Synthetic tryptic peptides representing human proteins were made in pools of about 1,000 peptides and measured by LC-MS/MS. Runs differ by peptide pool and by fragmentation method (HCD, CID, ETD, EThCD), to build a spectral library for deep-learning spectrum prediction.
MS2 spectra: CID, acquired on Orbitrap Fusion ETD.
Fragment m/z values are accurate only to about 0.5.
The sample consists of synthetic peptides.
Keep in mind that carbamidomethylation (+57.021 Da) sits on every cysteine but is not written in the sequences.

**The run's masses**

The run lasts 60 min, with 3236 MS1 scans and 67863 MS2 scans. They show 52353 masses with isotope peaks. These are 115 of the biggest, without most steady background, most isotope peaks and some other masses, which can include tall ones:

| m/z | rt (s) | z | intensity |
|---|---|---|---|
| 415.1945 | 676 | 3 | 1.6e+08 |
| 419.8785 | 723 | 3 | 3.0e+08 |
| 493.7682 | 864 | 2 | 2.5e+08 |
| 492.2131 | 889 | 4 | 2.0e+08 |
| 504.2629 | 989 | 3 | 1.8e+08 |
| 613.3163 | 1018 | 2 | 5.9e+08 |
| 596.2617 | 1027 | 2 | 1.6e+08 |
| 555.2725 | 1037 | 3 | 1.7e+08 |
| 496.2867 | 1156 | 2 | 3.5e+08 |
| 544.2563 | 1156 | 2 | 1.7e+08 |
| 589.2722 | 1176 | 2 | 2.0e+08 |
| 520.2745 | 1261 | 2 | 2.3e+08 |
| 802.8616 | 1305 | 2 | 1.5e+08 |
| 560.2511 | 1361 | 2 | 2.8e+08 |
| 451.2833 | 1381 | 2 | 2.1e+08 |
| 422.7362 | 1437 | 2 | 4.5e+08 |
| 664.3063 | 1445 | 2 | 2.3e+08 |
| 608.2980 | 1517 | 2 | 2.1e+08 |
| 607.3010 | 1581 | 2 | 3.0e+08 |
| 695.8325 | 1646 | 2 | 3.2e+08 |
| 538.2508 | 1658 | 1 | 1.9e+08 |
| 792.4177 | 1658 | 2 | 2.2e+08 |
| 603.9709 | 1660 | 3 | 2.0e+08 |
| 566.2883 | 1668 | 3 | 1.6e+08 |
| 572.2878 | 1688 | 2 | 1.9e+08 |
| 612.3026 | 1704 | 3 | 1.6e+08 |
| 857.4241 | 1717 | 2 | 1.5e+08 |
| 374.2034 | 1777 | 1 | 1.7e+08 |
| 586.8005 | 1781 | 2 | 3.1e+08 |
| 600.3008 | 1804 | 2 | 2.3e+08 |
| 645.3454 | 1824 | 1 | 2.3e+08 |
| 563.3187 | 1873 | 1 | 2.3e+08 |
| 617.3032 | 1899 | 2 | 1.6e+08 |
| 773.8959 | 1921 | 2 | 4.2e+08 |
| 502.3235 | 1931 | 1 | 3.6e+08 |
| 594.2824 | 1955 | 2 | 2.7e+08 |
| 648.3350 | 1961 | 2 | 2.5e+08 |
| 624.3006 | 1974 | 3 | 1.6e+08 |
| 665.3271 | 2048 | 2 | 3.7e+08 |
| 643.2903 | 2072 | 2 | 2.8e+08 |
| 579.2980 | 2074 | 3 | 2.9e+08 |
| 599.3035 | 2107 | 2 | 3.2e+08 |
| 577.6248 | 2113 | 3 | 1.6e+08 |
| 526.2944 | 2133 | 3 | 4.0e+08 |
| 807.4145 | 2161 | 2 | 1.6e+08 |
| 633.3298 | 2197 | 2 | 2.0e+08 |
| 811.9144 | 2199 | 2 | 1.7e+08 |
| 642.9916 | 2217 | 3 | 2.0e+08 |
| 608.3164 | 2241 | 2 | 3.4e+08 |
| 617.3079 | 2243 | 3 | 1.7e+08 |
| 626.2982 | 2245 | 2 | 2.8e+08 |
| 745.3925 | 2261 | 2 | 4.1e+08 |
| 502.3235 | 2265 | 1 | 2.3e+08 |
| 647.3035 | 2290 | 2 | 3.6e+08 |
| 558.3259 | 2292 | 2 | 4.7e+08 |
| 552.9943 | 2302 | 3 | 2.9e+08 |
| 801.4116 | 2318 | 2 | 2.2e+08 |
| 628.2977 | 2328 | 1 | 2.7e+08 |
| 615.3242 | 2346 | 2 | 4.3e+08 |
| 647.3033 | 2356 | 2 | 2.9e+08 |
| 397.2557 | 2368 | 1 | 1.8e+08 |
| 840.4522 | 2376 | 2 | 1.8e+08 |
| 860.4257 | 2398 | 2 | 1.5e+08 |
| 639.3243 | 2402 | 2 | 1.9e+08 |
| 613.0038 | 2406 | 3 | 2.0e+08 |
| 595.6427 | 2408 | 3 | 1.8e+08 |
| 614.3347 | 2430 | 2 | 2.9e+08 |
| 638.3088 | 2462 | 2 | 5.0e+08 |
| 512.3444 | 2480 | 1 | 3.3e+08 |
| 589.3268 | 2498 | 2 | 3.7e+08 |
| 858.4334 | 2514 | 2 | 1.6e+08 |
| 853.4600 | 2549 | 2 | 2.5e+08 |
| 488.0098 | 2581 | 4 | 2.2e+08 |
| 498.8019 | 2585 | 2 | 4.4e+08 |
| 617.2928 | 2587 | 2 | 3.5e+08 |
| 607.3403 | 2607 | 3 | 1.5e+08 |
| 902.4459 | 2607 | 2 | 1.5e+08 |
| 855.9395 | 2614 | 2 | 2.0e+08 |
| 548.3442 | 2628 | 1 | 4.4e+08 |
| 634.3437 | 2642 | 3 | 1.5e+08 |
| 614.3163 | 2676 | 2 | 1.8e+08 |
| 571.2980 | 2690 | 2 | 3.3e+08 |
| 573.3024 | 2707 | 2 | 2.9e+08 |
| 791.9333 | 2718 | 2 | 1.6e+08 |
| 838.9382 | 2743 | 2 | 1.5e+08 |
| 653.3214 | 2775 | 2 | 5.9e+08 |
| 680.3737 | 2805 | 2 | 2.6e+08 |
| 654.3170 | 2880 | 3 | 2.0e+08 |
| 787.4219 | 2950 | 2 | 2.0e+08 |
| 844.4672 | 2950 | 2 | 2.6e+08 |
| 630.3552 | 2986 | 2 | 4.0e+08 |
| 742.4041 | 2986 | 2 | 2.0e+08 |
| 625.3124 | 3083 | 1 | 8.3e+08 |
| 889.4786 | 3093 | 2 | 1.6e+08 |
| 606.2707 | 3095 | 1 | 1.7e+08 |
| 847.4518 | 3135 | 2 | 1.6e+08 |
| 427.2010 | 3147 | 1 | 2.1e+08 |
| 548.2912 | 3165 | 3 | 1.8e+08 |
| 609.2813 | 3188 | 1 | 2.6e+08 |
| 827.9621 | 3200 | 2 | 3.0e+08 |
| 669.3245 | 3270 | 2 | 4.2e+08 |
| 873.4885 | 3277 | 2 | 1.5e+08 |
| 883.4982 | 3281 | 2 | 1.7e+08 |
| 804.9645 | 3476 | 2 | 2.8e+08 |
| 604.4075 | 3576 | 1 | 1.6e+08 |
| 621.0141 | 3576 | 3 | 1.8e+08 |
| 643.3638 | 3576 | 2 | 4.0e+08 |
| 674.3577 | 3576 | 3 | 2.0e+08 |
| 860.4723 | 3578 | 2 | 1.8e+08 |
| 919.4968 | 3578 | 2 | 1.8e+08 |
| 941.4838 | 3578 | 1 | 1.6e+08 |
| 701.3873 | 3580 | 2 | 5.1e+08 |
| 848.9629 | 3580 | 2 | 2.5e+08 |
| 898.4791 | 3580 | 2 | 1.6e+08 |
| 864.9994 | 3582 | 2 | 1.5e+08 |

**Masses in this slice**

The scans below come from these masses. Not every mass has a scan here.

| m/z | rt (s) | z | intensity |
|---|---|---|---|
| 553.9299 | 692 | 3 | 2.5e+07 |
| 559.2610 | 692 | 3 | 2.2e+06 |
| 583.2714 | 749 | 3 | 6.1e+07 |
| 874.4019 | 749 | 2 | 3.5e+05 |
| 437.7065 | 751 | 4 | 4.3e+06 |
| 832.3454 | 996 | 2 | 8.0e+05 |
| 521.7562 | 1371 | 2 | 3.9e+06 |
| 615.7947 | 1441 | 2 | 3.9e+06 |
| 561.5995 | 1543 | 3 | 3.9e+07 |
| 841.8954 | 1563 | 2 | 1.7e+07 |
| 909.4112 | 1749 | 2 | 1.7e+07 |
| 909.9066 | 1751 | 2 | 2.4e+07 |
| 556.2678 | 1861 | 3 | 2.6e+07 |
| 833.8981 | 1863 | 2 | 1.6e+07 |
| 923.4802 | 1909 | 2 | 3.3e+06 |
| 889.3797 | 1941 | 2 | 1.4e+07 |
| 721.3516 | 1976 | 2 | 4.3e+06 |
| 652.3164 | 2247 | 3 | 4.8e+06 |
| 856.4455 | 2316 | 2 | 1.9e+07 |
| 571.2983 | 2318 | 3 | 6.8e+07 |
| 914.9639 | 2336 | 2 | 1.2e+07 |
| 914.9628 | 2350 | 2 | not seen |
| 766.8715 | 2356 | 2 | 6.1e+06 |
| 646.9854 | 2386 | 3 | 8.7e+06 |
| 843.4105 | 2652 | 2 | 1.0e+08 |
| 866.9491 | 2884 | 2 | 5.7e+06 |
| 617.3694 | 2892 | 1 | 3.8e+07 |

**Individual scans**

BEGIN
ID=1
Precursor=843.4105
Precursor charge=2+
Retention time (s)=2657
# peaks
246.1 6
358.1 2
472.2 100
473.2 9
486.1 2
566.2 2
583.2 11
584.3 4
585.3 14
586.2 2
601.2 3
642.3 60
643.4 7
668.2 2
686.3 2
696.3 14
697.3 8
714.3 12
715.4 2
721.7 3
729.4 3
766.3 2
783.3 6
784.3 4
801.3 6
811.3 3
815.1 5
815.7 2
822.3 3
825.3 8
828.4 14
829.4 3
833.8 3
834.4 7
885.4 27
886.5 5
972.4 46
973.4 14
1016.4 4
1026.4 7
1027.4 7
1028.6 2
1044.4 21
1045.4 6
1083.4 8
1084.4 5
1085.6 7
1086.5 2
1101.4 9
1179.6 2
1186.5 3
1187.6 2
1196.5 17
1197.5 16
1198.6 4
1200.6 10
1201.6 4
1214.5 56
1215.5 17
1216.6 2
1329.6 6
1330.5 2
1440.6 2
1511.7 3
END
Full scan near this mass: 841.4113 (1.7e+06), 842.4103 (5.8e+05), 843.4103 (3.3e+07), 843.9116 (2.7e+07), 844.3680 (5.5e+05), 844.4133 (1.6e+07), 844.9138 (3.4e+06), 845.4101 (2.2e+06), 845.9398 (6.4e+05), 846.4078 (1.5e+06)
Best candidate: ENLEDISGWGLPEAR
Probability correct: 0.99
Assigned peaks:
| m/z | ion |
|---|---|
| 246.1 | y2+ |
| 472.2 | y4+ |
| 585.3 | y5+ |
| 642.3 | y6+ |
| 828.4 | y7+ |
| 885.4 | y8+ |
| 972.4 | y9+ |
| 1085.6 | y10+ |
| 1200.6 | y11+ |
| 1329.6 | y12+ |
| 601.2 | b5+ |
| 714.3 | b6+ |
| 801.3 | b7+ |
| 1044.4 | b9+ |
| 1101.4 | b10+ |
| 1214.5 | b11+ |
| 1440.6 | b13+ |
| 1511.7 | b14+ |
| 358.1 | y3-NH3+ |
| 811.3 | y7-NH3+ |
| 583.2 | b5-H2O+ |
| 696.3 | b6-H2O+ |
| 783.3 | b7-H2O+ |
| 1026.4 | b9-H2O+ |
| 1083.4 | b10-H2O+ |
| 1196.5 | b11-H2O+ |
| 686.3 | a6+ |
| 1016.4 | a9+ |
| 1186.5 | a11+ |
| 834.4 | parent-H2O++ |
| 473.2 | y4+ M+1 |
| 586.2 | y5+ M+1 |
| 643.4 | y6+ M+1 |
| 715.4 | b6+ M+1 |
| 829.4 | y7+ M+1 |
| 886.5 | y8+ M+1 |
| 973.4 | y9+ M+1 |
| 1045.4 | b9+ M+1 |
| 1086.5 | y10+ M+1 |
| 1201.6 | y11+ M+1 |
| 1215.5 | b11+ M+1 |
| 1330.5 | y12+ M+1 |

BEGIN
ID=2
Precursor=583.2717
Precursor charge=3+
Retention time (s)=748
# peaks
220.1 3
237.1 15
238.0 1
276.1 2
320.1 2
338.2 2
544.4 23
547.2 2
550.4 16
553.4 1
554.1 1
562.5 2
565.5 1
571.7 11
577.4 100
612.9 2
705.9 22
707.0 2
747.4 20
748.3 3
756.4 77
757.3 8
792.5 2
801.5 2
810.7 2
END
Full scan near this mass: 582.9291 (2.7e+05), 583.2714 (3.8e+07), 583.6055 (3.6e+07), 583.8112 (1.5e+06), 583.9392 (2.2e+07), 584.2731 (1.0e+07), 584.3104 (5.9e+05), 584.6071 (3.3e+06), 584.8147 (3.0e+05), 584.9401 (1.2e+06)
Best candidate: VHTGERPYACAQCAK
Probability correct: 0.90
Assigned peaks:
| m/z | ion |
|---|---|
| 705.9 | y12++ |
| 756.4 | y13++ |
| 550.4 | y14+++ |
| 237.1 | b2+ |
| 747.4 | y13-H2O++ |
| 544.4 | y14-H2O+++ |
| 220.1 | b2-NH3+ |
| 320.1 | b3-H2O+ |
| 792.5 | b14-H2O++ |

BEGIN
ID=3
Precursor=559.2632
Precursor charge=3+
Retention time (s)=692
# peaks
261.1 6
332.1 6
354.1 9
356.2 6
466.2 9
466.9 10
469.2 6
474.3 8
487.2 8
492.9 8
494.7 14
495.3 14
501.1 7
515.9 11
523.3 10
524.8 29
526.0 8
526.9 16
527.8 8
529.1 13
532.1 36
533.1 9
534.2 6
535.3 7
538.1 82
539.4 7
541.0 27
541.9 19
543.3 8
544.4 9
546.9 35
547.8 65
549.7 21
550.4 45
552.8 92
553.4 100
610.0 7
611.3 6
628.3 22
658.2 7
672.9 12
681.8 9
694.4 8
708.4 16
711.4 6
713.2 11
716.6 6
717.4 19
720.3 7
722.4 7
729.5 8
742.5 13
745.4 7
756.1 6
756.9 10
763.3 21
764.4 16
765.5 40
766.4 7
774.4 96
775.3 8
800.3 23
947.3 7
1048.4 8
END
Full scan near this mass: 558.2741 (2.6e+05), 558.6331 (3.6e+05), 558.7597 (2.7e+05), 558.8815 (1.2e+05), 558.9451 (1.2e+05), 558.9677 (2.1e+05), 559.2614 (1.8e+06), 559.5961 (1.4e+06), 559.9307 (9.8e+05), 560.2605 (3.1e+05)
Best candidate: KNAGSAVTM[Oxidation]SDEHANK
Probability correct: 0.99
Assigned peaks:
| m/z | ion |
|---|---|
| 261.1 | y2+ |
| 332.1 | y3+ |
| 469.2 | y4+ |
| 713.2 | y6+ |
| 800.3 | y7+ |
| 947.3 | y8+ |
| 474.3 | y8++ |
| 1048.4 | y9+ |
| 524.8 | y9++ |
| 610.0 | y11++ |
| 681.8 | y13++ |
| 717.4 | y14++ |
| 774.4 | y15++ |
| 529.1 | b6+ |
| 628.3 | b7+ |
| 729.5 | b8+ |
| 765.5 | b15++ |
| 354.1 | b4-NH3+ |
| 611.3 | b7-NH3+ |
| 711.4 | b8-H2O+ |
| 356.2 | b8-H2O++ |
| 672.9 | b13++ or y13-H2O++ |
| 708.4 | b14++ or y14-H2O++ |
| 553.4 | parent-H2O+++ |

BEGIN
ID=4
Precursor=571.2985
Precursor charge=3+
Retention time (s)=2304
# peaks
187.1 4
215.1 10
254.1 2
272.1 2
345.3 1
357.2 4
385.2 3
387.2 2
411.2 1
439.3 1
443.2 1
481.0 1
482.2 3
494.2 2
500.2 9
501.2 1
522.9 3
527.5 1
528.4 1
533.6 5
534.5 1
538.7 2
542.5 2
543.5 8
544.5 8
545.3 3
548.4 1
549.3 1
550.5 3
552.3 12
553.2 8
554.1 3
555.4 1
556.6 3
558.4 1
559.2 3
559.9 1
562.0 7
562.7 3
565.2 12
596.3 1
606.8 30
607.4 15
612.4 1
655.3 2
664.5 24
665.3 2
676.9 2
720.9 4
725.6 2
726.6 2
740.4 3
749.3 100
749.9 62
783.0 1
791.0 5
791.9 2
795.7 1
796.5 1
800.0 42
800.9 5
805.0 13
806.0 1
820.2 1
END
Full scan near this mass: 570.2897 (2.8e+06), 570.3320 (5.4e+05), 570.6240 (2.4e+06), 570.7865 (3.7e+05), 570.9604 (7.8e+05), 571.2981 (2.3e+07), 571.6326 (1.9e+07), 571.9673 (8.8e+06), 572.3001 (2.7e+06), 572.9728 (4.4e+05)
Best candidate: ITGLDPAGPFFHNTPK
Probability correct: 0.99
Assigned peaks:
| m/z | ion |
|---|---|
| 522.9 | y9++ |
| 606.8 | y11++ |
| 664.5 | y12++ |
| 720.9 | y13++ |
| 749.3 | y14++ |
| 800.0 | y15++ |
| 215.1 | b2+ |
| 385.2 | b4+ |
| 500.2 | b5+ |
| 482.2 | b5-H2O+ |
| 187.1 | a2+ |
| 357.2 | a4+ |
| 565.2 | parent-H2O+++ |
| 501.2 | b5+ M+1 |

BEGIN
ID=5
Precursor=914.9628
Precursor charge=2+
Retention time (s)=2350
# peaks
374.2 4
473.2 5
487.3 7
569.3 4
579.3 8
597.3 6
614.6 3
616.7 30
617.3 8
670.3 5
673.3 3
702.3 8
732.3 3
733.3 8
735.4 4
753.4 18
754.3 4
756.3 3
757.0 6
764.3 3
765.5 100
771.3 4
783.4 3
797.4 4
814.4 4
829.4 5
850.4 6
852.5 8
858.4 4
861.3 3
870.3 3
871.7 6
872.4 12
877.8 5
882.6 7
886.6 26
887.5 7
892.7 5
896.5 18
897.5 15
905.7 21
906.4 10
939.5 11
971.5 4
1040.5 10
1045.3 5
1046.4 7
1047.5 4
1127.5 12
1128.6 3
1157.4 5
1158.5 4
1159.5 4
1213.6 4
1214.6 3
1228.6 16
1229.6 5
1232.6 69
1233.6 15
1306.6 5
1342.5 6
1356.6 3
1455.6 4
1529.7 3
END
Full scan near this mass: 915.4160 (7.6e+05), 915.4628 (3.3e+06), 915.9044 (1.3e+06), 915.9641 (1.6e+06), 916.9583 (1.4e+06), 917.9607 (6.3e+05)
Best candidate: [Gln->pyro-Glu]-QTFLQTSTSVHELAQR
Probability correct: 0.99
Assigned peaks:
| m/z | ion |
|---|---|
| 374.2 | y3+ |
| 487.3 | y4+ |
| 753.4 | y6+ |
| 852.5 | y7+ |
| 939.5 | y8+ |
| 1040.5 | y9+ |
| 1127.5 | y10+ |
| 1228.6 | y11+ |
| 1356.6 | y12+ |
| 473.2 | b4+ |
| 702.3 | b6+ |
| 1213.6 | b11+ |
| 1342.5 | b12+ |
| 1455.6 | b13+ |
| 771.3 | b7-H2O+ |
| 872.4 | b8-H2O+ |
| 905.7 | parent-H2O++ |
| 754.3 | y6+ M+1 |
| 1128.6 | y10+ M+1 |
| 1214.6 | b11+ M+1 |
| 1229.6 | y11+ M+1 |

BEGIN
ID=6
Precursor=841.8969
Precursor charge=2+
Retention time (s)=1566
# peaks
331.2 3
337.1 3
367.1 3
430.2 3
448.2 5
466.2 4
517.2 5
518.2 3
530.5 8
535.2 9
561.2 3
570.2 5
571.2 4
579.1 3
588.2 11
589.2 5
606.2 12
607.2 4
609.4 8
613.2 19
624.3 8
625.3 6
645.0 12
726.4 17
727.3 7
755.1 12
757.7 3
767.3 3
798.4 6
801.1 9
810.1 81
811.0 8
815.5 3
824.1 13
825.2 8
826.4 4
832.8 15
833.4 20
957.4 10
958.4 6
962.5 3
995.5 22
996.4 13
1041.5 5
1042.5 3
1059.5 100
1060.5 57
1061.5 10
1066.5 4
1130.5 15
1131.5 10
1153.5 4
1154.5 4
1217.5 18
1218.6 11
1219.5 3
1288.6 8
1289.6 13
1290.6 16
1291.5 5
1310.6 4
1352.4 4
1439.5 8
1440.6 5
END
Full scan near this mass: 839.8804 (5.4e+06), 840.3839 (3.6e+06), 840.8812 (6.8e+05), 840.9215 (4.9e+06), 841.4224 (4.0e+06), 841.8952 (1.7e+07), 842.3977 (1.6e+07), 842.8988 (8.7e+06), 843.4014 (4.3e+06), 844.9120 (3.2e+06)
Best candidate: SSGYASAPHVTM[Oxidation]FSPK
Probability correct: 0.99
Assigned peaks:
| m/z | ion |
|---|---|
| 331.2 | y3+ |
| 726.4 | y6+ |
| 962.5 | y8+ |
| 1059.5 | y9+ |
| 530.5 | y9++ |
| 1130.5 | y10+ |
| 1217.5 | y11+ |
| 609.4 | y11++ |
| 1288.6 | y12+ |
| 645.0 | y12++ |
| 755.1 | y14++ |
| 798.4 | y15++ |
| 466.2 | b5+ |
| 624.3 | b7+ |
| 957.4 | b10+ |
| 1352.4 | b13+ |
| 1439.5 | b14+ |
| 448.2 | b5-H2O+ |
| 535.2 | b6-H2O+ |
| 606.2 | b7-H2O+ |
| 367.1 | a4+ |
| 832.8 | parent-H2O++ |
| 727.3 | y6+ M+1 |
| 958.4 | b10+ M+1 |
| 1060.5 | y9+ M+1 |
| 1131.5 | y10+ M+1 |
| 1218.6 | y11+ M+1 |
| 1440.6 | b14+ M+1 |

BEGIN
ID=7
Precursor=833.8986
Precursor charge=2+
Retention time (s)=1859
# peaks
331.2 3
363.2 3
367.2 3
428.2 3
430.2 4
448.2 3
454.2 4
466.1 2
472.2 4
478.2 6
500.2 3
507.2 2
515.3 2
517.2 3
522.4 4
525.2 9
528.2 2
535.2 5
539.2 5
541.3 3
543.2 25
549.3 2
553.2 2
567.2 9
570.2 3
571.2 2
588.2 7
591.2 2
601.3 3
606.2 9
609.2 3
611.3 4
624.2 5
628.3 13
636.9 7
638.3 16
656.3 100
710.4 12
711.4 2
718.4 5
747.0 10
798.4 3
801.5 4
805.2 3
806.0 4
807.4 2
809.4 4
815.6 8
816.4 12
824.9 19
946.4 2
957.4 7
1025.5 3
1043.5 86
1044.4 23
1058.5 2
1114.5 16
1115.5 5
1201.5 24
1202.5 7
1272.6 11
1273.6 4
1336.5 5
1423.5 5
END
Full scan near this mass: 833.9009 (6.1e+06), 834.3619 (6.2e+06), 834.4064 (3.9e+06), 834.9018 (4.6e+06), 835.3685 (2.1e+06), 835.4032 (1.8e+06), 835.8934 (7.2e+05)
Relative to scan 6, this peptide measures about 16.00 Da lighter. Recurring here: scan 6's b5+, b7+, b10+ and y3+. Moved by the same mass: that scan's b13+ to 1336.5, b14+ to 1423.5, y6+ to 710.4, y8+ to 946.4, y9+ to 1043.5.
Best candidate: SSGYASAPHVTMFSPK
Probability correct: 0.99
Assigned peaks:
| m/z | ion |
|---|---|
| 331.2 | y3+ |
| 478.2 | y4+ |
| 609.2 | y5+ |
| 710.4 | y6+ |
| 809.4 | y7+ |
| 946.4 | y8+ |
| 1043.5 | y9+ |
| 1114.5 | y10+ |
| 1201.5 | y11+ |
| 601.3 | y11++ |
| 1272.6 | y12+ |
| 636.9 | y12++ |
| 718.4 | y13++ |
| 747.0 | y14++ |
| 466.1 | b5+ |
| 553.2 | b6+ |
| 624.2 | b7+ |
| 957.4 | b10+ |
| 1058.5 | b11+ |
| 1336.5 | b13+ |
| 1423.5 | b14+ |
| 591.2 | y5-H2O+ |
| 1025.5 | y9-H2O+ |
| 448.2 | b5-H2O+ |
| 535.2 | b6-H2O+ |
| 606.2 | b7-H2O+ |
| 367.2 | a4+ |
| 525.2 | a6+ |
| 628.3 | y12-H2O++ or y12-NH3++ |
| 824.9 | parent-H2O++ |
| 711.4 | y6+ M+1 |
| 1044.4 | y9+ M+1 |
| 1115.5 | y10+ M+1 |
| 1202.5 | y11+ M+1 |
| 1273.6 | y12+ M+1 |

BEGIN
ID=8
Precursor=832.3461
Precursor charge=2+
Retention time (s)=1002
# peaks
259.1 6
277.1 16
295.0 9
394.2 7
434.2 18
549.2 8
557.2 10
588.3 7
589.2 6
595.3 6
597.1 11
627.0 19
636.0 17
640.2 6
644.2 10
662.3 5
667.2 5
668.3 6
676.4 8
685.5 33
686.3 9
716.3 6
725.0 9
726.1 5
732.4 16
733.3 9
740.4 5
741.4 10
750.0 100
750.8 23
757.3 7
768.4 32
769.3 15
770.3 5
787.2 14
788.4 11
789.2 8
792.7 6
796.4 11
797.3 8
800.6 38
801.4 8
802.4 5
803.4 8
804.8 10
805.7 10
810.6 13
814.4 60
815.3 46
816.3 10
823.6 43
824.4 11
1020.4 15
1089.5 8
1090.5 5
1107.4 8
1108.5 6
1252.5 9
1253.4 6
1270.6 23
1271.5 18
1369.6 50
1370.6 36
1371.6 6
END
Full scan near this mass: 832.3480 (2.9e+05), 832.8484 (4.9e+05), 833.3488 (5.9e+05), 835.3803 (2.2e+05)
Best candidate: TNIHEHCQSYVEM[Oxidation]
Probability correct: 0.99
Assigned peaks:
| m/z | ion |
|---|---|
| 295.0 | y2+ |
| 394.2 | y3+ |
| 557.2 | y4+ |
| 644.2 | y5+ |
| 668.3 | y10++ |
| 725.0 | y11++ |
| 595.3 | b5+ |
| 732.4 | b6+ |
| 1020.4 | b8+ |
| 1107.4 | b9+ |
| 1270.6 | b10+ |
| 636.0 | b10++ |
| 1369.6 | b11+ |
| 685.5 | b11++ |
| 750.0 | b12++ |
| 277.1 | y2-H2O+ |
| 1089.5 | b9-H2O+ |
| 1252.5 | b10-H2O+ |
| 823.6 | parent-H2O++ |
| 733.3 | b6+ M+1 |
| 1108.5 | b9+ M+1 |
| 1271.5 | b10+ M+1 |
| 1370.6 | b11+ M+1 |

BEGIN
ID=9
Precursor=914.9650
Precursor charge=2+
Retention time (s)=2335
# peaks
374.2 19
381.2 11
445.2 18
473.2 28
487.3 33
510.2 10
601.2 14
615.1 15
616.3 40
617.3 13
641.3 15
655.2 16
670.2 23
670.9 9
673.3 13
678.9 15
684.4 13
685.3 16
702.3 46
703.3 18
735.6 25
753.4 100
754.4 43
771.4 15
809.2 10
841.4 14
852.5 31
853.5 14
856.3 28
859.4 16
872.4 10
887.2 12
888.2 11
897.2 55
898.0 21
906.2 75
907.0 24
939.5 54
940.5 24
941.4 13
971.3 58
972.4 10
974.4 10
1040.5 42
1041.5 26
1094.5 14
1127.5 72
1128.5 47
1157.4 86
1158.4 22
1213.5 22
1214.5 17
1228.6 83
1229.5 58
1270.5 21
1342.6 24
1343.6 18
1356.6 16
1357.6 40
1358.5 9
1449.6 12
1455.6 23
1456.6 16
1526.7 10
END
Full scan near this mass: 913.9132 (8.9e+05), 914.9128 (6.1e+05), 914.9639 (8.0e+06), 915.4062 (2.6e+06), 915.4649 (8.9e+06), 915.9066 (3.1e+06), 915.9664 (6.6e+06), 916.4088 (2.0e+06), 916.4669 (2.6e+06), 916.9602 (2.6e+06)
Same precursor as scan 5 and at about the same time. Shared peaks include that scan's y4+, y6+, y7+, y8+, y9+, y10+, y11+ and y12+.
Best candidate: [Gln->pyro-Glu]-QTFLQTSTSVHELAQR
Probability correct: 0.99
Assigned peaks:
| m/z | ion |
|---|---|
| 374.2 | y3+ |
| 487.3 | y4+ |
| 616.3 | y5+ |
| 753.4 | y6+ |
| 852.5 | y7+ |
| 939.5 | y8+ |
| 1040.5 | y9+ |
| 1127.5 | y10+ |
| 1228.6 | y11+ |
| 615.1 | y11++ |
| 1356.6 | y12+ |
| 678.9 | y12++ |
| 735.6 | y13++ |
| 809.2 | y14++ |
| 859.4 | y15++ |
| 473.2 | b4+ |
| 601.2 | b5+ |
| 702.3 | b6+ |
| 1213.5 | b11+ |
| 1342.6 | b12+ |
| 1455.6 | b13+ |
| 1526.7 | b14+ |
| 684.4 | b6-H2O+ |
| 685.3 | b6-NH3+ |
| 771.4 | b7-H2O+ |
| 872.4 | b8-H2O+ |
| 445.2 | a4+ |
| 906.2 | parent-H2O++ |
| 617.3 | y5+ M+1 |
| 703.3 | b6+ M+1 |
| 754.4 | y6+ M+1 |
| 853.5 | y7+ M+1 |
| 940.5 | y8+ M+1 |
| 1041.5 | y9+ M+1 |
| 1128.5 | y10+ M+1 |
| 1214.5 | b11+ M+1 |
| 1229.5 | y11+ M+1 |
| 1343.6 | b12+ M+1 |
| 1456.6 | b13+ M+1 |

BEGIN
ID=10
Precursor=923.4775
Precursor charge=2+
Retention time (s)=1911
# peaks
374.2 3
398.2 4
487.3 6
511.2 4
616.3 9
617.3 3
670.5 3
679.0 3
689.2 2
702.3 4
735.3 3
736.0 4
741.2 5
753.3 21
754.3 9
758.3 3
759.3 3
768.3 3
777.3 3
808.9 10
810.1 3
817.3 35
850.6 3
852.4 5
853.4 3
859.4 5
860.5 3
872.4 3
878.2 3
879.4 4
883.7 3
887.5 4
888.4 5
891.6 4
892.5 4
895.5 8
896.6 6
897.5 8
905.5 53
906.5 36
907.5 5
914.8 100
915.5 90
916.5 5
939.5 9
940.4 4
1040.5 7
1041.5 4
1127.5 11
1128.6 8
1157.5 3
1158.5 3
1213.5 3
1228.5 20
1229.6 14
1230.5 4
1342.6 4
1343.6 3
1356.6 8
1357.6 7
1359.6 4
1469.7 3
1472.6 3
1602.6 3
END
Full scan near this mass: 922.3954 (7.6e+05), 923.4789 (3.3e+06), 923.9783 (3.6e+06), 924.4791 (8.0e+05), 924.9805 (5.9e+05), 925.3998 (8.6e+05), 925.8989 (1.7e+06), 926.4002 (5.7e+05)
Against scan 9, this peptide measures about 17.02 Da heavier. Shared peaks include scan 9's y8+, y9+, y10+, y11+, y12+, y12++, y14++ and y15++. Shifted by that mass: scan 9's b11+ to 1230.5, b12+ to 1359.6, b13+ to 1472.6.
Best candidate: QTFLQTSTSVHELAQR
Probability correct: 0.99
Assigned peaks:
| m/z | ion |
|---|---|
| 374.2 | y3+ |
| 487.3 | y4+ |
| 616.3 | y5+ |
| 753.3 | y6+ |
| 852.4 | y7+ |
| 939.5 | y8+ |
| 1040.5 | y9+ |
| 1127.5 | y10+ |
| 1228.5 | y11+ |
| 1356.6 | y12+ |
| 679.0 | y12++ |
| 1469.7 | y13+ |
| 808.9 | y14++ |
| 859.4 | y15++ |
| 1230.5 | b11+ |
| 1359.6 | b12+ |
| 1472.6 | b13+ |
| 702.3 | b6-NH3+ |
| 1213.5 | b11-NH3+ |
| 1342.6 | b12-NH3+ |
| 879.4 | a8+ |
| 914.8 | parent-H2O++ |
| 915.5 | parent-NH3++ |
| 617.3 | y5+ M+1 |
| 754.3 | y6+ M+1 |
| 853.4 | y7+ M+1 |
| 940.4 | y8+ M+1 |
| 1041.5 | y9+ M+1 |
| 1128.6 | y10+ M+1 |
| 1229.6 | y11+ M+1 |
| 1343.6 | b12-NH3+ M+1 |
| 1357.6 | y12+ M+1 |

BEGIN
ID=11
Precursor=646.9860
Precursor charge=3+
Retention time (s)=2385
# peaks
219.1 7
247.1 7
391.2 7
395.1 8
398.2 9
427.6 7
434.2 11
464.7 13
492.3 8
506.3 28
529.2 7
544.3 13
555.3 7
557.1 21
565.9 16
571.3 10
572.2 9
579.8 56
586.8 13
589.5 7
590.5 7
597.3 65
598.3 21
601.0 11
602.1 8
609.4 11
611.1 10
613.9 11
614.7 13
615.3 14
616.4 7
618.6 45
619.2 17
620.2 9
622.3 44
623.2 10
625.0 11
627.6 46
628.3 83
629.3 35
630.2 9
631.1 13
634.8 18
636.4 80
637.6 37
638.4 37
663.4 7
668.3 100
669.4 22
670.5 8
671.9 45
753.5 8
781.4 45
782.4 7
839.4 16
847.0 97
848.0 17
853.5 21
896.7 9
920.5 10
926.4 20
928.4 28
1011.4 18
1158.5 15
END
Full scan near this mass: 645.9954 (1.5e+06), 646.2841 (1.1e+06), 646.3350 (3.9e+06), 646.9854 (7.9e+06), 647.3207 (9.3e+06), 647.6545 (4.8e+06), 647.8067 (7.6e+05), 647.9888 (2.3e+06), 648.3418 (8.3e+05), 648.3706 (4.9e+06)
Best candidate: VFMARNYEFLAYEASK
Probability correct: 0.99
Assigned peaks:
| m/z | ion |
|---|---|
| 434.2 | y4+ |
| 597.3 | y5+ |
| 668.3 | y6+ |
| 781.4 | y7+ |
| 391.2 | y7++ |
| 928.4 | y8+ |
| 464.7 | y8++ |
| 529.2 | y9++ |
| 611.1 | y10++ |
| 847.0 | y14++ |
| 920.5 | y15++ |
| 613.9 | y15+++ |
| 247.1 | b2+ |
| 1011.4 | b8+ |
| 506.3 | b8++ |
| 1158.5 | b9+ |
| 579.8 | b9++ |
| 636.4 | b10++ |
| 671.9 | b11++ |
| 753.5 | b12++ |
| 853.5 | b14++ |
| 219.1 | a2+ |
| 598.3 | y5+ M+1 |
| 669.4 | y6+ M+1 |
| 782.4 | y7+ M+1 |

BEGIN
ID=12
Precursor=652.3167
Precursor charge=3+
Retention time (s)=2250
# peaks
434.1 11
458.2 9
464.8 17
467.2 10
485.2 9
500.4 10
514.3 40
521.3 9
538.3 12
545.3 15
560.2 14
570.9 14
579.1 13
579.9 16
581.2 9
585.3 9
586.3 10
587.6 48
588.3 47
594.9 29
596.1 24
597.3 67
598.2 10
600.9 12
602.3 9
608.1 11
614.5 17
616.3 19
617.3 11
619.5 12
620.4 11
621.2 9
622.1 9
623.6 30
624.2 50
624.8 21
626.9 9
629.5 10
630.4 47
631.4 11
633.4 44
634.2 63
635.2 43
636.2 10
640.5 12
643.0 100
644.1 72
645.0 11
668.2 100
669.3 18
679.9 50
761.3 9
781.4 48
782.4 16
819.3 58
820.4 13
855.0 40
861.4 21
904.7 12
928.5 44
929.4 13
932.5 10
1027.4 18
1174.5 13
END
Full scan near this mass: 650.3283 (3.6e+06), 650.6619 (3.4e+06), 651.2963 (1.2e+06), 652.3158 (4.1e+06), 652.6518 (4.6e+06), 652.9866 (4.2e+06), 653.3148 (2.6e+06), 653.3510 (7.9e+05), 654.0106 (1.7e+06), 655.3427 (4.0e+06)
Against scan 11, the neutral mass is about 15.99 Da heavier. Shared peaks include scan 11's y4+, y5+, y6+, y7+ and y8++. Shifted by that mass, divided by the ion's charge: scan 11's b8+ to 1027.4, b8++ to 514.3, b9+ to 1174.5, b9++ to 587.6, b11++ to 679.9.
Best candidate: VFM[Oxidation]ARNYEFLAYEASK
Probability correct: 0.99
Assigned peaks:
| m/z | ion |
|---|---|
| 434.1 | y4+ |
| 597.3 | y5+ |
| 668.2 | y6+ |
| 781.4 | y7+ |
| 464.8 | y8++ |
| 855.0 | y14++ |
| 1027.4 | b8+ |
| 514.3 | b8++ |
| 1174.5 | b9+ |
| 587.6 | b9++ |
| 679.9 | b11++ |
| 761.3 | b12++ |
| 861.4 | b14++ |
| 928.5 | y8+ or y15++ |
| 598.2 | y5+ M+1 |
| 669.3 | y6+ M+1 |
| 782.4 | y7+ M+1 |

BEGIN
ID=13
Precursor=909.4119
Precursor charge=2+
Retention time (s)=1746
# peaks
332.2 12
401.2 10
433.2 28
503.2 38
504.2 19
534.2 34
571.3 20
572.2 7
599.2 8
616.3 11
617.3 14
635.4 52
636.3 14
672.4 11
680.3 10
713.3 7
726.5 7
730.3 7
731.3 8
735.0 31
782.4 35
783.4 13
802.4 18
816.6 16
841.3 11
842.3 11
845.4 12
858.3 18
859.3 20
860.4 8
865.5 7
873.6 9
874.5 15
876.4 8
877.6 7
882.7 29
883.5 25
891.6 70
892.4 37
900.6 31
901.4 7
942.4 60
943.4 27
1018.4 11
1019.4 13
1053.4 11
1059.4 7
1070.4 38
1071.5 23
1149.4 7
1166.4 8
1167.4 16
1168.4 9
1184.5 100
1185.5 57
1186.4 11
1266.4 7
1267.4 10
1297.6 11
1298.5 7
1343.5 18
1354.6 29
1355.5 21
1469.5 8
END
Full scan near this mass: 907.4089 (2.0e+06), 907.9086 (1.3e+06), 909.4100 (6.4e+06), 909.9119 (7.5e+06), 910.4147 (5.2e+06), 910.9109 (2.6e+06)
Best candidate: EGYNGLNQCFTTTQGK
Probability correct: 0.80
Competing matches: EGYNGLNQCFTTAQSK (confidence 0.15)
Another sequence also explains some of the peaks.
Assigned peaks (first sequence):
| m/z | ion |
|---|---|
| 332.2 | y3+ |
| 433.2 | y4+ |
| 534.2 | y5+ |
| 635.4 | y6+ |
| 782.4 | y7+ |
| 942.4 | y8+ |
| 1070.4 | y9+ |
| 1184.5 | y10+ |
| 1297.6 | y11+ |
| 1354.6 | y12+ |
| 735.0 | y13++ |
| 816.6 | y14++ |
| 876.4 | b8+ |
| 1053.4 | y9-NH3+ |
| 1167.4 | y10-NH3+ |
| 503.2 | b5-H2O+ |
| 616.3 | b6-H2O+ |
| 730.3 | b7-H2O+ |
| 731.3 | b7-NH3+ |
| 858.3 | b8-H2O+ |
| 859.3 | b8-NH3+ |
| 1018.4 | b9-H2O+ |
| 1019.4 | b9-NH3+ |
| 1166.4 | b10-NH3+ |
| 1266.4 | b11-H2O+ |
| 1267.4 | b11-NH3+ |
| 1469.5 | b13-NH3+ |
| 617.3 | b6-NH3+ or y6-H2O+ |
| 900.6 | parent-H2O++ |
| 636.3 | y6+ M+1 |
| 783.4 | y7+ M+1 |
| 860.4 | b8-NH3+ M+1 |
| 943.4 | y8+ M+1 |
| 1071.5 | y9+ M+1 |
| 1168.4 | y10-NH3+ M+1 |
| 1185.5 | y10+ M+1 |
| 1298.5 | y11+ M+1 |
| 1355.5 | y12+ M+1 |

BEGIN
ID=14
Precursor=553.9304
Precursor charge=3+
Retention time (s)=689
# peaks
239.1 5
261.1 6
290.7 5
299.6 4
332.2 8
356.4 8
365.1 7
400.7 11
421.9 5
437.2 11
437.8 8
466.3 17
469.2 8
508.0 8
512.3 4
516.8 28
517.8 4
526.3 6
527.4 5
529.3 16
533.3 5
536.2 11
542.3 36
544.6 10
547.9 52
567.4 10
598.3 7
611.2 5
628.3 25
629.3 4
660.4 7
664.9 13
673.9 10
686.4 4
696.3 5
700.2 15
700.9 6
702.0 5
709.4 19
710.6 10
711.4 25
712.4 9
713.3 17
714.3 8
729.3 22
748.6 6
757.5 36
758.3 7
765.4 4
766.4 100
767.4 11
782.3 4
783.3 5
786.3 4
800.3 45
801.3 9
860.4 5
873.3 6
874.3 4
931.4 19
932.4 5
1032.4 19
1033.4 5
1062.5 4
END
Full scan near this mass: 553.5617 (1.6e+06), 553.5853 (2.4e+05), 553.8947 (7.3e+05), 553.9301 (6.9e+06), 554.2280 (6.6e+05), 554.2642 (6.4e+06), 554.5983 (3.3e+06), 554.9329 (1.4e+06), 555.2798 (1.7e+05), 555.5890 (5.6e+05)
Compared with scan 3, the neutral mass is about 16.00 Da lighter. Shared peaks include scan 3's b6+, b7+, b8+, y2+, y3+, y4+, y6+ and y7+. Moved by the same mass, divided by the ion's charge: scan 3's b15++ to 757.5, y8+ to 931.4, y8++ to 466.3, y9+ to 1032.4, y9++ to 516.8.
Best candidate: KNAGSAVTMSDEHANK
Probability correct: 0.99
Assigned peaks:
| m/z | ion |
|---|---|
| 261.1 | y2+ |
| 332.2 | y3+ |
| 469.2 | y4+ |
| 598.3 | y5+ |
| 299.6 | y5++ |
| 713.3 | y6+ |
| 800.3 | y7+ |
| 400.7 | y7++ |
| 931.4 | y8+ |
| 466.3 | y8++ |
| 1032.4 | y9+ |
| 516.8 | y9++ |
| 673.9 | y13++ |
| 709.4 | y14++ |
| 766.4 | y15++ |
| 529.3 | b6+ |
| 628.3 | b7+ |
| 729.3 | b8+ |
| 365.1 | b8++ |
| 860.4 | b9+ |
| 1062.5 | b11+ |
| 757.5 | b15++ |
| 696.3 | y6-NH3+ |
| 782.3 | y7-H2O+ |
| 783.3 | y7-NH3+ |
| 512.3 | b6-NH3+ |
| 611.2 | b7-NH3+ |
| 711.4 | b8-H2O+ |
| 356.4 | b8-H2O++ |
| 664.9 | b13++ or y13-H2O++ |
| 700.2 | b14++ or y14-H2O++ |
| 547.9 | parent-H2O+++ |
| 629.3 | b7+ M+1 |
| 712.4 | b8-H2O+ M+1 |
| 714.3 | y6+ M+1 |
| 801.3 | y7+ M+1 |
| 932.4 | y8+ M+1 |
| 1033.4 | y9+ M+1 |

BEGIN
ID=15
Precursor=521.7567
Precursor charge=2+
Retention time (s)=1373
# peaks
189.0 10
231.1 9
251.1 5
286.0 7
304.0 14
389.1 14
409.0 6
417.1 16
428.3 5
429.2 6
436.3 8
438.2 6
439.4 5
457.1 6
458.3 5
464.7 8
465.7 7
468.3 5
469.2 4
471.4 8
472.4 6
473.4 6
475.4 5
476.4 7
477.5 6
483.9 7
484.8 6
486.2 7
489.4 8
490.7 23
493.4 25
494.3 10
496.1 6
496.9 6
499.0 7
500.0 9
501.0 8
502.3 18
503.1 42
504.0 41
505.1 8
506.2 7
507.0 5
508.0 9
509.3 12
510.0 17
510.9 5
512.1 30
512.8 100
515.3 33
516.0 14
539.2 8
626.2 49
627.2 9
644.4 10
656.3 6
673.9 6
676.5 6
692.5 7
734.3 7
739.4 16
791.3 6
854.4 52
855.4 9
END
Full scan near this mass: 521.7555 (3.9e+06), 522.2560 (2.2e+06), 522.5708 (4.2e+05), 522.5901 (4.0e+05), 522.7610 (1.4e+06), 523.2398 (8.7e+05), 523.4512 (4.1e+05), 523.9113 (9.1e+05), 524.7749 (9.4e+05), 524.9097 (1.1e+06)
Best candidate: TSDISTGSFK
Probability correct: 0.99
Assigned peaks:
| m/z | ion |
|---|---|
| 438.2 | y4+ |
| 539.2 | y5+ |
| 626.2 | y6+ |
| 739.4 | y7+ |
| 854.4 | y8+ |
| 471.4 | y9++ |
| 189.0 | b2+ |
| 304.0 | b3+ |
| 417.1 | b4+ |
| 286.0 | b3-H2O+ |
| 486.2 | b5-H2O+ |
| 389.1 | a4+ |
| 512.8 | parent-H2O++ |
| 627.2 | y6+ M+1 |
| 855.4 | y8+ M+1 |

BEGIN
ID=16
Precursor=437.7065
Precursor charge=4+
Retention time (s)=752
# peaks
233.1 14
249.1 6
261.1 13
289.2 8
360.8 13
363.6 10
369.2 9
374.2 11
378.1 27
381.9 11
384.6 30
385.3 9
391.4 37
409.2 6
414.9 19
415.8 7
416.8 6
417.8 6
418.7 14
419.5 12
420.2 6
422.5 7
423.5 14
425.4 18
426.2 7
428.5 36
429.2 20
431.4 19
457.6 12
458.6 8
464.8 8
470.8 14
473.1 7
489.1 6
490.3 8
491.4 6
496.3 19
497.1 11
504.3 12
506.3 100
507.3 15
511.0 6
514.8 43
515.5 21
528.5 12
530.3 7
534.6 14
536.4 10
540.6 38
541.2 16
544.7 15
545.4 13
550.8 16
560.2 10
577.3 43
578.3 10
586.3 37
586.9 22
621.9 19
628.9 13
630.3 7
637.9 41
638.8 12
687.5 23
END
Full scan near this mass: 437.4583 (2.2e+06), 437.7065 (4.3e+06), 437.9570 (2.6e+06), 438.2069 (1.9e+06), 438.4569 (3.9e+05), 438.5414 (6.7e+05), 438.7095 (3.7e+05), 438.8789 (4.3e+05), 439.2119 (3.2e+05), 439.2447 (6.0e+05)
Best candidate: VHTGERPYACAQCAK
Probability correct: 0.99
Assigned peaks:
| m/z | ion |
|---|---|
| 378.1 | y3+ |
| 577.3 | y5+ |
| 289.2 | y5++ |
| 470.8 | b8++ |
| 586.3 | b10++ |
| 391.4 | b10+++ |
| 621.9 | b11++ |
| 506.3 | y4+ or b9++ |
| 578.3 | y5+ M+1 |

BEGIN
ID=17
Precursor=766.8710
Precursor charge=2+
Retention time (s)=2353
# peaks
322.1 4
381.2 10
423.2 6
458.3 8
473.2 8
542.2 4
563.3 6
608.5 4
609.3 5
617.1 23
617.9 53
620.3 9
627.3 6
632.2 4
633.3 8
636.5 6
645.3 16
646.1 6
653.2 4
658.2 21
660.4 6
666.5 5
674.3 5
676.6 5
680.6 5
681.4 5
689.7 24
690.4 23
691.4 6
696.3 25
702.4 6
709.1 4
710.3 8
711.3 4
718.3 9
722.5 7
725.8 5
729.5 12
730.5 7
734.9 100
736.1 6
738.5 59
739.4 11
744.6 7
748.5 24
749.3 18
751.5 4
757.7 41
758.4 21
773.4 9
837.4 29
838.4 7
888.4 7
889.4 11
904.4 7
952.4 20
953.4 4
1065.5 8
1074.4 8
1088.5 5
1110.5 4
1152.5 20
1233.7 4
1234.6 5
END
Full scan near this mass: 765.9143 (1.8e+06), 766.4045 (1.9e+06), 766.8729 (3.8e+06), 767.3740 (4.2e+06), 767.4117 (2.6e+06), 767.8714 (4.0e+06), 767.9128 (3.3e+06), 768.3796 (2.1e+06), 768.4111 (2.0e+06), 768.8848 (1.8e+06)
Best candidate: GPPESLDM[Oxidation]GPLTFR
Probability correct: 0.99
Assigned peaks:
| m/z | ion |
|---|---|
| 322.1 | y2+ |
| 423.2 | y3+ |
| 633.3 | y5+ |
| 690.4 | y6+ |
| 837.4 | y7+ |
| 952.4 | y8+ |
| 1065.5 | y9+ |
| 1152.5 | y10+ |
| 689.7 | y12++ |
| 738.5 | y13++ |
| 381.2 | b4+ |
| 696.3 | b7+ |
| 1110.5 | b11+ |
| 729.5 | y13-H2O++ |
| 563.3 | b6-H2O+ |
| 757.7 | parent-H2O++ |
| 691.4 | y6+ M+1 |
| 838.4 | y7+ M+1 |
| 953.4 | y8+ M+1 |

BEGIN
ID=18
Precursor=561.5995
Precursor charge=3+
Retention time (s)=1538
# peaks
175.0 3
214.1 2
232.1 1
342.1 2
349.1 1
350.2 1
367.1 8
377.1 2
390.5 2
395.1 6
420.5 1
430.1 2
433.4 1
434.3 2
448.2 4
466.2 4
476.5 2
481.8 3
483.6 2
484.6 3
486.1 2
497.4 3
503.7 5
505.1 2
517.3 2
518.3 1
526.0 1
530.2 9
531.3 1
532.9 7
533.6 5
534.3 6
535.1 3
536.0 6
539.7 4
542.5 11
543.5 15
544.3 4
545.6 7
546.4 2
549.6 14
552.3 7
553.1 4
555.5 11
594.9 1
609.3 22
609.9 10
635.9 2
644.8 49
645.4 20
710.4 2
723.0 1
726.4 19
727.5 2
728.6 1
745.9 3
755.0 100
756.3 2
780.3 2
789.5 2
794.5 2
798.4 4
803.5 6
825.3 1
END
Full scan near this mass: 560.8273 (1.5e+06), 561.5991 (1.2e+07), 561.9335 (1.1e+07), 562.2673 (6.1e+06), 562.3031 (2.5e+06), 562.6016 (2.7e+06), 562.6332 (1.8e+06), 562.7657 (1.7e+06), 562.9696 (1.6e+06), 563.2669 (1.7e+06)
Same neutral mass as scan 6, in a different charge state and at about the same time. Shared peaks include that scan's b5+, y11++, y12++, y14++ and y15++.
Best candidate: SSGYASAPHVTM[Oxidation]FSPK
Probability correct: 0.98
Assigned peaks:
| m/z | ion |
|---|---|
| 481.8 | y8++ |
| 609.3 | y11++ |
| 644.8 | y12++ |
| 755.0 | y14++ |
| 798.4 | y15++ |
| 175.0 | b2+ |
| 395.1 | b4+ |
| 466.2 | b5+ |
| 214.1 | b3-H2O+ |
| 377.1 | b4-H2O+ |
| 448.2 | b5-H2O+ |
| 367.1 | a4+ |
| 530.2 | y9++ or b11++ |
| 726.4 | y6+ or y13++ |
| 555.5 | parent-H2O+++ |

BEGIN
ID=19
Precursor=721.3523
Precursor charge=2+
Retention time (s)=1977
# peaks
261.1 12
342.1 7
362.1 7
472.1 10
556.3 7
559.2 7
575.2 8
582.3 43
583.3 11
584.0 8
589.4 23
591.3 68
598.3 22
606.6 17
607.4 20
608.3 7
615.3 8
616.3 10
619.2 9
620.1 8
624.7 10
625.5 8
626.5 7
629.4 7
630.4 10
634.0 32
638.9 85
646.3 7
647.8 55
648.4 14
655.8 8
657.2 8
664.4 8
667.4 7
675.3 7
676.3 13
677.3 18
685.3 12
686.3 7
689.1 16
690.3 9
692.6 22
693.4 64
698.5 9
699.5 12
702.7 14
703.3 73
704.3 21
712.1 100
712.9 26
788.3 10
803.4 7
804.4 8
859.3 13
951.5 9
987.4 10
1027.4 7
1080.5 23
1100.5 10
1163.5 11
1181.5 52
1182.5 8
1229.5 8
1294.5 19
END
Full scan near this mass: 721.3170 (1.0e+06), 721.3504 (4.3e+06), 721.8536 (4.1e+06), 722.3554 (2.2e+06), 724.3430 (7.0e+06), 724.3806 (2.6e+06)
Best candidate: VLELQAHCETLE
Probability correct: 0.99
Assigned peaks:
| m/z | ion |
|---|---|
| 261.1 | y2+ |
| 362.1 | y3+ |
| 788.3 | y6+ |
| 859.3 | y7+ |
| 987.4 | y8+ |
| 1100.5 | y9+ |
| 1229.5 | y10+ |
| 615.3 | y10++ |
| 342.1 | b3+ |
| 583.3 | b5+ |
| 951.5 | b8+ |
| 1080.5 | b9+ |
| 1181.5 | b10+ |
| 591.3 | b10++ |
| 1294.5 | b11+ |
| 647.8 | b11++ |
| 1163.5 | b10-H2O+ |
| 712.1 | parent-H2O++ |
| 1182.5 | b10+ M+1 |

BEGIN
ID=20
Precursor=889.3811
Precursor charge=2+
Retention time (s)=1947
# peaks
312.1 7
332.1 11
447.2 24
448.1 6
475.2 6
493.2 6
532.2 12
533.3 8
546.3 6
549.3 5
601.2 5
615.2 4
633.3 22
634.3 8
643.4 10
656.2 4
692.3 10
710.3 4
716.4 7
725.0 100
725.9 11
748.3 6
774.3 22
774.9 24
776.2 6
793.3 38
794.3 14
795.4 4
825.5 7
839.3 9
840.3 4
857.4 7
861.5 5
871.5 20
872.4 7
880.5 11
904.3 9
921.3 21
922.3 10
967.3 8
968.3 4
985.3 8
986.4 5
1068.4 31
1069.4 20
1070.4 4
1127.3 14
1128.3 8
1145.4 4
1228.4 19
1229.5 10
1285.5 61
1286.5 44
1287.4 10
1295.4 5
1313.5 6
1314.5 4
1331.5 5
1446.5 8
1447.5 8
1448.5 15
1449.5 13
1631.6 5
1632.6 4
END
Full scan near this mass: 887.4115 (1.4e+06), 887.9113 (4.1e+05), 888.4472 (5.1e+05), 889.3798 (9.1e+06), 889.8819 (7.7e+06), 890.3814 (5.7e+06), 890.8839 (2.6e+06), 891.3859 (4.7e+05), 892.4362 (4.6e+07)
Best candidate: ETVYGCFQCSVDGQK
Probability correct: 0.99
Assigned peaks:
| m/z | ion |
|---|---|
| 332.1 | y3+ |
| 447.2 | y4+ |
| 546.3 | y5+ |
| 633.3 | y6+ |
| 793.3 | y7+ |
| 921.3 | y8+ |
| 1068.4 | y9+ |
| 1228.4 | y10+ |
| 1285.5 | y11+ |
| 643.4 | y11++ |
| 1448.5 | y12+ |
| 725.0 | y12++ |
| 774.3 | y13++ |
| 493.2 | b4+ |
| 710.3 | b6+ |
| 857.4 | b7+ |
| 985.3 | b8+ |
| 1145.4 | b9+ |
| 1331.5 | b11+ |
| 1446.5 | b12+ |
| 1631.6 | b14+ |
| 615.2 | y6-H2O+ |
| 776.2 | y7-NH3+ |
| 904.3 | y8-NH3+ |
| 312.1 | b3-H2O+ |
| 475.2 | b4-H2O+ |
| 532.2 | b5-H2O+ |
| 692.3 | b6-H2O+ |
| 839.3 | b7-H2O+ |
| 967.3 | b8-H2O+ |
| 1127.3 | b9-H2O+ |
| 1313.5 | b11-H2O+ |
| 880.5 | parent-H2O++ |
| 448.1 | y4+ M+1 |
| 634.3 | y6+ M+1 |
| 794.3 | y7+ M+1 |
| 922.3 | y8+ M+1 |
| 986.4 | b8+ M+1 |
| 1069.4 | y9+ M+1 |
| 1229.5 | y10+ M+1 |
| 1286.5 | y11+ M+1 |
| 1447.5 | b12+ M+1 |
| 1449.5 | y12+ M+1 |
| 1632.6 | b14+ M+1 |

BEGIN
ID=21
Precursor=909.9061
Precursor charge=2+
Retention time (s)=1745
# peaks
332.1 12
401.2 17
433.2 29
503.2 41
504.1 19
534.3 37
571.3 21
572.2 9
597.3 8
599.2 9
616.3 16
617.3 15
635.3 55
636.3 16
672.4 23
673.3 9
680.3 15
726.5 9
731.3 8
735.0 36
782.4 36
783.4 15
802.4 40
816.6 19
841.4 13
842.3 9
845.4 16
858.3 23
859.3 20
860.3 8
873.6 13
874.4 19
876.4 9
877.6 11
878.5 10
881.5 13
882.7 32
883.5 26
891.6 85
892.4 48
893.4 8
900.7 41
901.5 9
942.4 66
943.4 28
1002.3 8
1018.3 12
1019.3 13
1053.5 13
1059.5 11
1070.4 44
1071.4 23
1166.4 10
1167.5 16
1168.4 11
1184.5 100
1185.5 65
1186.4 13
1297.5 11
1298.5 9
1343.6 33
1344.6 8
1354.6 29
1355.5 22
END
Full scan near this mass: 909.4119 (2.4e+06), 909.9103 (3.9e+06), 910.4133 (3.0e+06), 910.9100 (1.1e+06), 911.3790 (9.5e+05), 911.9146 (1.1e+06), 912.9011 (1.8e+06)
Best candidate: EGYNGLN[Deamidated]QCFTTTQGK
Probability correct: 0.70
Competing matches: EGYNGLNQCFTTTQGK selected as M+1 (confidence 0.15); EGYNGLNQ[Deamidated]CFTTTQGK (confidence 0.10)
Assigned peaks (first sequence):
| m/z | ion |
|---|---|
| 433.2 | y4+ |
| 534.3 | y5+ |
| 635.3 | y6+ |
| 782.4 | y7+ |
| 942.4 | y8+ |
| 1070.4 | y9+ |
| 1185.5 | y10+ |
| 1298.5 | y11+ |
| 1355.5 | y12+ |
| 845.4 | y15++ |
| 1184.5 | b10+ |
| 1053.5 | y9-NH3+ |
| 503.2 | b5-H2O+ |
| 616.3 | b6-H2O+ |
| 731.3 | b7-H2O+ |
| 1019.3 | b9-H2O+ |
| 1166.4 | b10-H2O+ |
| 332.1 | y3+ or b3-H2O+ |
| 1167.5 | y10-H2O+ or b10-NH3+ |
| 900.7 | parent-H2O++ |
| 636.3 | y6+ M+1 |
| 783.4 | y7+ M+1 |
| 943.4 | y8+ M+1 |
| 1071.4 | y9+ M+1 |
| 1186.4 | y10+ M+1 |

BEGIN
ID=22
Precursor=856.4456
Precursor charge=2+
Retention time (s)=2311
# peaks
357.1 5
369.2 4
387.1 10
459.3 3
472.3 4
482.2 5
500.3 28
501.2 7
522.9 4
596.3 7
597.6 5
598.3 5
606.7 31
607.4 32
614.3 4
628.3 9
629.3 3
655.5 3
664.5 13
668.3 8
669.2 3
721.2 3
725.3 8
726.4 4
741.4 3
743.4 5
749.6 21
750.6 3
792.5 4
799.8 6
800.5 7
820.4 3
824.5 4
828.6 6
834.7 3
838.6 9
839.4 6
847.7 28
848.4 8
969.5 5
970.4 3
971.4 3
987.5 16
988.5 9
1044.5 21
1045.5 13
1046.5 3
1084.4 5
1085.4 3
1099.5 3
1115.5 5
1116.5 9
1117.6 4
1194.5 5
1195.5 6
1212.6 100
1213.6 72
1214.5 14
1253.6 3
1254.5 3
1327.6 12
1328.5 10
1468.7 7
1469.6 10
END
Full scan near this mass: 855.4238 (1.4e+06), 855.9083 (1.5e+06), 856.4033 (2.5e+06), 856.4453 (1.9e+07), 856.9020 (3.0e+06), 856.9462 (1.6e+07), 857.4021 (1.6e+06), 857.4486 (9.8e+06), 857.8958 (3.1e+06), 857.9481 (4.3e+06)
The same neutral mass as scan 4, at another charge and at about the same time. The peaks in common include that scan's b5+, y9++, y11++, y12++ and y14++.
Best candidate: ITGLDPAGPFFHNTPK
Probability correct: 0.99
Assigned peaks:
| m/z | ion |
|---|---|
| 459.3 | y4+ |
| 596.3 | y5+ |
| 743.4 | y6+ |
| 987.5 | y8+ |
| 1044.5 | y9+ |
| 522.9 | y9++ |
| 1115.5 | y10+ |
| 1212.6 | y11+ |
| 606.7 | y11++ |
| 1327.6 | y12+ |
| 664.5 | y12++ |
| 749.6 | y14++ |
| 500.3 | b5+ |
| 668.3 | b7+ |
| 1116.5 | b11+ |
| 1253.6 | b12+ |
| 1468.7 | b14+ |
| 1194.5 | y11-H2O+ |
| 1195.5 | y11-NH3+ |
| 482.2 | b5-H2O+ |
| 357.1 | a4+ |
| 472.3 | a5+ |
| 847.7 | parent-H2O++ |
| 501.2 | b5+ M+1 |
| 669.2 | b7+ M+1 |
| 988.5 | y8+ M+1 |
| 1045.5 | y9+ M+1 |
| 1117.6 | b11+ M+1 |
| 1213.6 | y11+ M+1 |
| 1328.5 | y12+ M+1 |

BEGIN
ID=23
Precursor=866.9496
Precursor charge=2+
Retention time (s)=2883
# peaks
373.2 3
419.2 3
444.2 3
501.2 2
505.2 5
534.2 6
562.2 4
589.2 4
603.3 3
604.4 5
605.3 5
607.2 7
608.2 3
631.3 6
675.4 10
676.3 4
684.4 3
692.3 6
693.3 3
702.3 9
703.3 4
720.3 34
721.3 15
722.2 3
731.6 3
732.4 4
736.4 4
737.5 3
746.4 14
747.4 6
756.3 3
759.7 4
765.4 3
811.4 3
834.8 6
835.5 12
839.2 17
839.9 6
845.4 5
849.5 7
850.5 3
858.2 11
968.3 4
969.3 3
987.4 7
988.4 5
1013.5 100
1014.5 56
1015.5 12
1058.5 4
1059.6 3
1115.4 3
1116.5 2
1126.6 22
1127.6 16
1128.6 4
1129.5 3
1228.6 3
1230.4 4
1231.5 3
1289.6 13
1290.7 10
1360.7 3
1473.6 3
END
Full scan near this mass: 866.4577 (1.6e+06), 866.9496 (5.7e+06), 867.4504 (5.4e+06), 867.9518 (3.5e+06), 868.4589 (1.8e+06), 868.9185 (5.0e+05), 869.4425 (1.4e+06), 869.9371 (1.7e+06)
Best candidate: WDAAYLPAVAAVCVAR
Probability correct: 0.99
Assigned peaks:
| m/z | ion |
|---|---|
| 505.2 | y4+ |
| 604.4 | y5+ |
| 675.4 | y6+ |
| 746.4 | y7+ |
| 845.4 | y8+ |
| 1013.5 | y10+ |
| 1126.6 | y11+ |
| 1289.6 | y12+ |
| 1360.7 | y13+ |
| 373.2 | b3+ |
| 444.2 | b4+ |
| 607.2 | b5+ |
| 720.3 | b6+ |
| 987.4 | b9+ |
| 1058.5 | b10+ |
| 1129.5 | b11+ |
| 1228.6 | b12+ |
| 589.2 | b5-H2O+ |
| 702.3 | b6-H2O+ |
| 692.3 | a6+ |
| 858.2 | parent-H2O++ |
| 608.2 | b5+ M+1 |
| 676.3 | y6+ M+1 |
| 721.3 | b6+ M+1 |
| 747.4 | y7+ M+1 |
| 988.4 | b9+ M+1 |
| 1014.5 | y10+ M+1 |
| 1059.6 | b10+ M+1 |
| 1127.6 | y11+ M+1 |
| 1290.7 | y12+ M+1 |

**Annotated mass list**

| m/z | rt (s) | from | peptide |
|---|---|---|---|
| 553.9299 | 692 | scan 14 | KNAGSAVTMSDEHANK |
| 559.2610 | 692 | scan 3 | KNAGSAVTM[Oxidation]SDEHANK |
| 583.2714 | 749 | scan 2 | VHTGERPYACAQCAK |
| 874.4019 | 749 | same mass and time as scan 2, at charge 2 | VHTGERPYACAQCAK |
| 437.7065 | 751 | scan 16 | VHTGERPYACAQCAK |
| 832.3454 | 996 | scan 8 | TNIHEHCQSYVEM[Oxidation] |
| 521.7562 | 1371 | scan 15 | TSDISTGSFK |
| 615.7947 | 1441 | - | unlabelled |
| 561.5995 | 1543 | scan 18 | SSGYASAPHVTM[Oxidation]FSPK |
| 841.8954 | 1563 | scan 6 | SSGYASAPHVTM[Oxidation]FSPK |
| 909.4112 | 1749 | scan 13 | EGYNGLNQCFTTTQGK (uncertain) |
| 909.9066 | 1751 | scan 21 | EGYNGLN[Deamidated]QCFTTTQGK (modification uncertain) |
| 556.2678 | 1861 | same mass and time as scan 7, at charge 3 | SSGYASAPHVTMFSPK |
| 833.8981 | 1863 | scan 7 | SSGYASAPHVTMFSPK |
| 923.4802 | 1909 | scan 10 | QTFLQTSTSVHELAQR |
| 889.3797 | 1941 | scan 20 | ETVYGCFQCSVDGQK |
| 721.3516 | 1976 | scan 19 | VLELQAHCETLE |
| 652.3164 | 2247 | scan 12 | VFM[Oxidation]ARNYEFLAYEASK |
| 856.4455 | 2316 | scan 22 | ITGLDPAGPFFHNTPK |
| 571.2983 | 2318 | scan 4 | ITGLDPAGPFFHNTPK |
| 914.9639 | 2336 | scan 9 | [Gln->pyro-Glu]-QTFLQTSTSVHELAQR |
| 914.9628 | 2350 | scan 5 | [Gln->pyro-Glu]-QTFLQTSTSVHELAQR |
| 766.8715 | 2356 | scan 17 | GPPESLDM[Oxidation]GPLTFR |
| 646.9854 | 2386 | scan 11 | VFMARNYEFLAYEASK |
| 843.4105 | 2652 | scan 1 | ENLEDISGWGLPEAR |
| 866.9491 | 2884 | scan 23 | WDAAYLPAVAAVCVAR |
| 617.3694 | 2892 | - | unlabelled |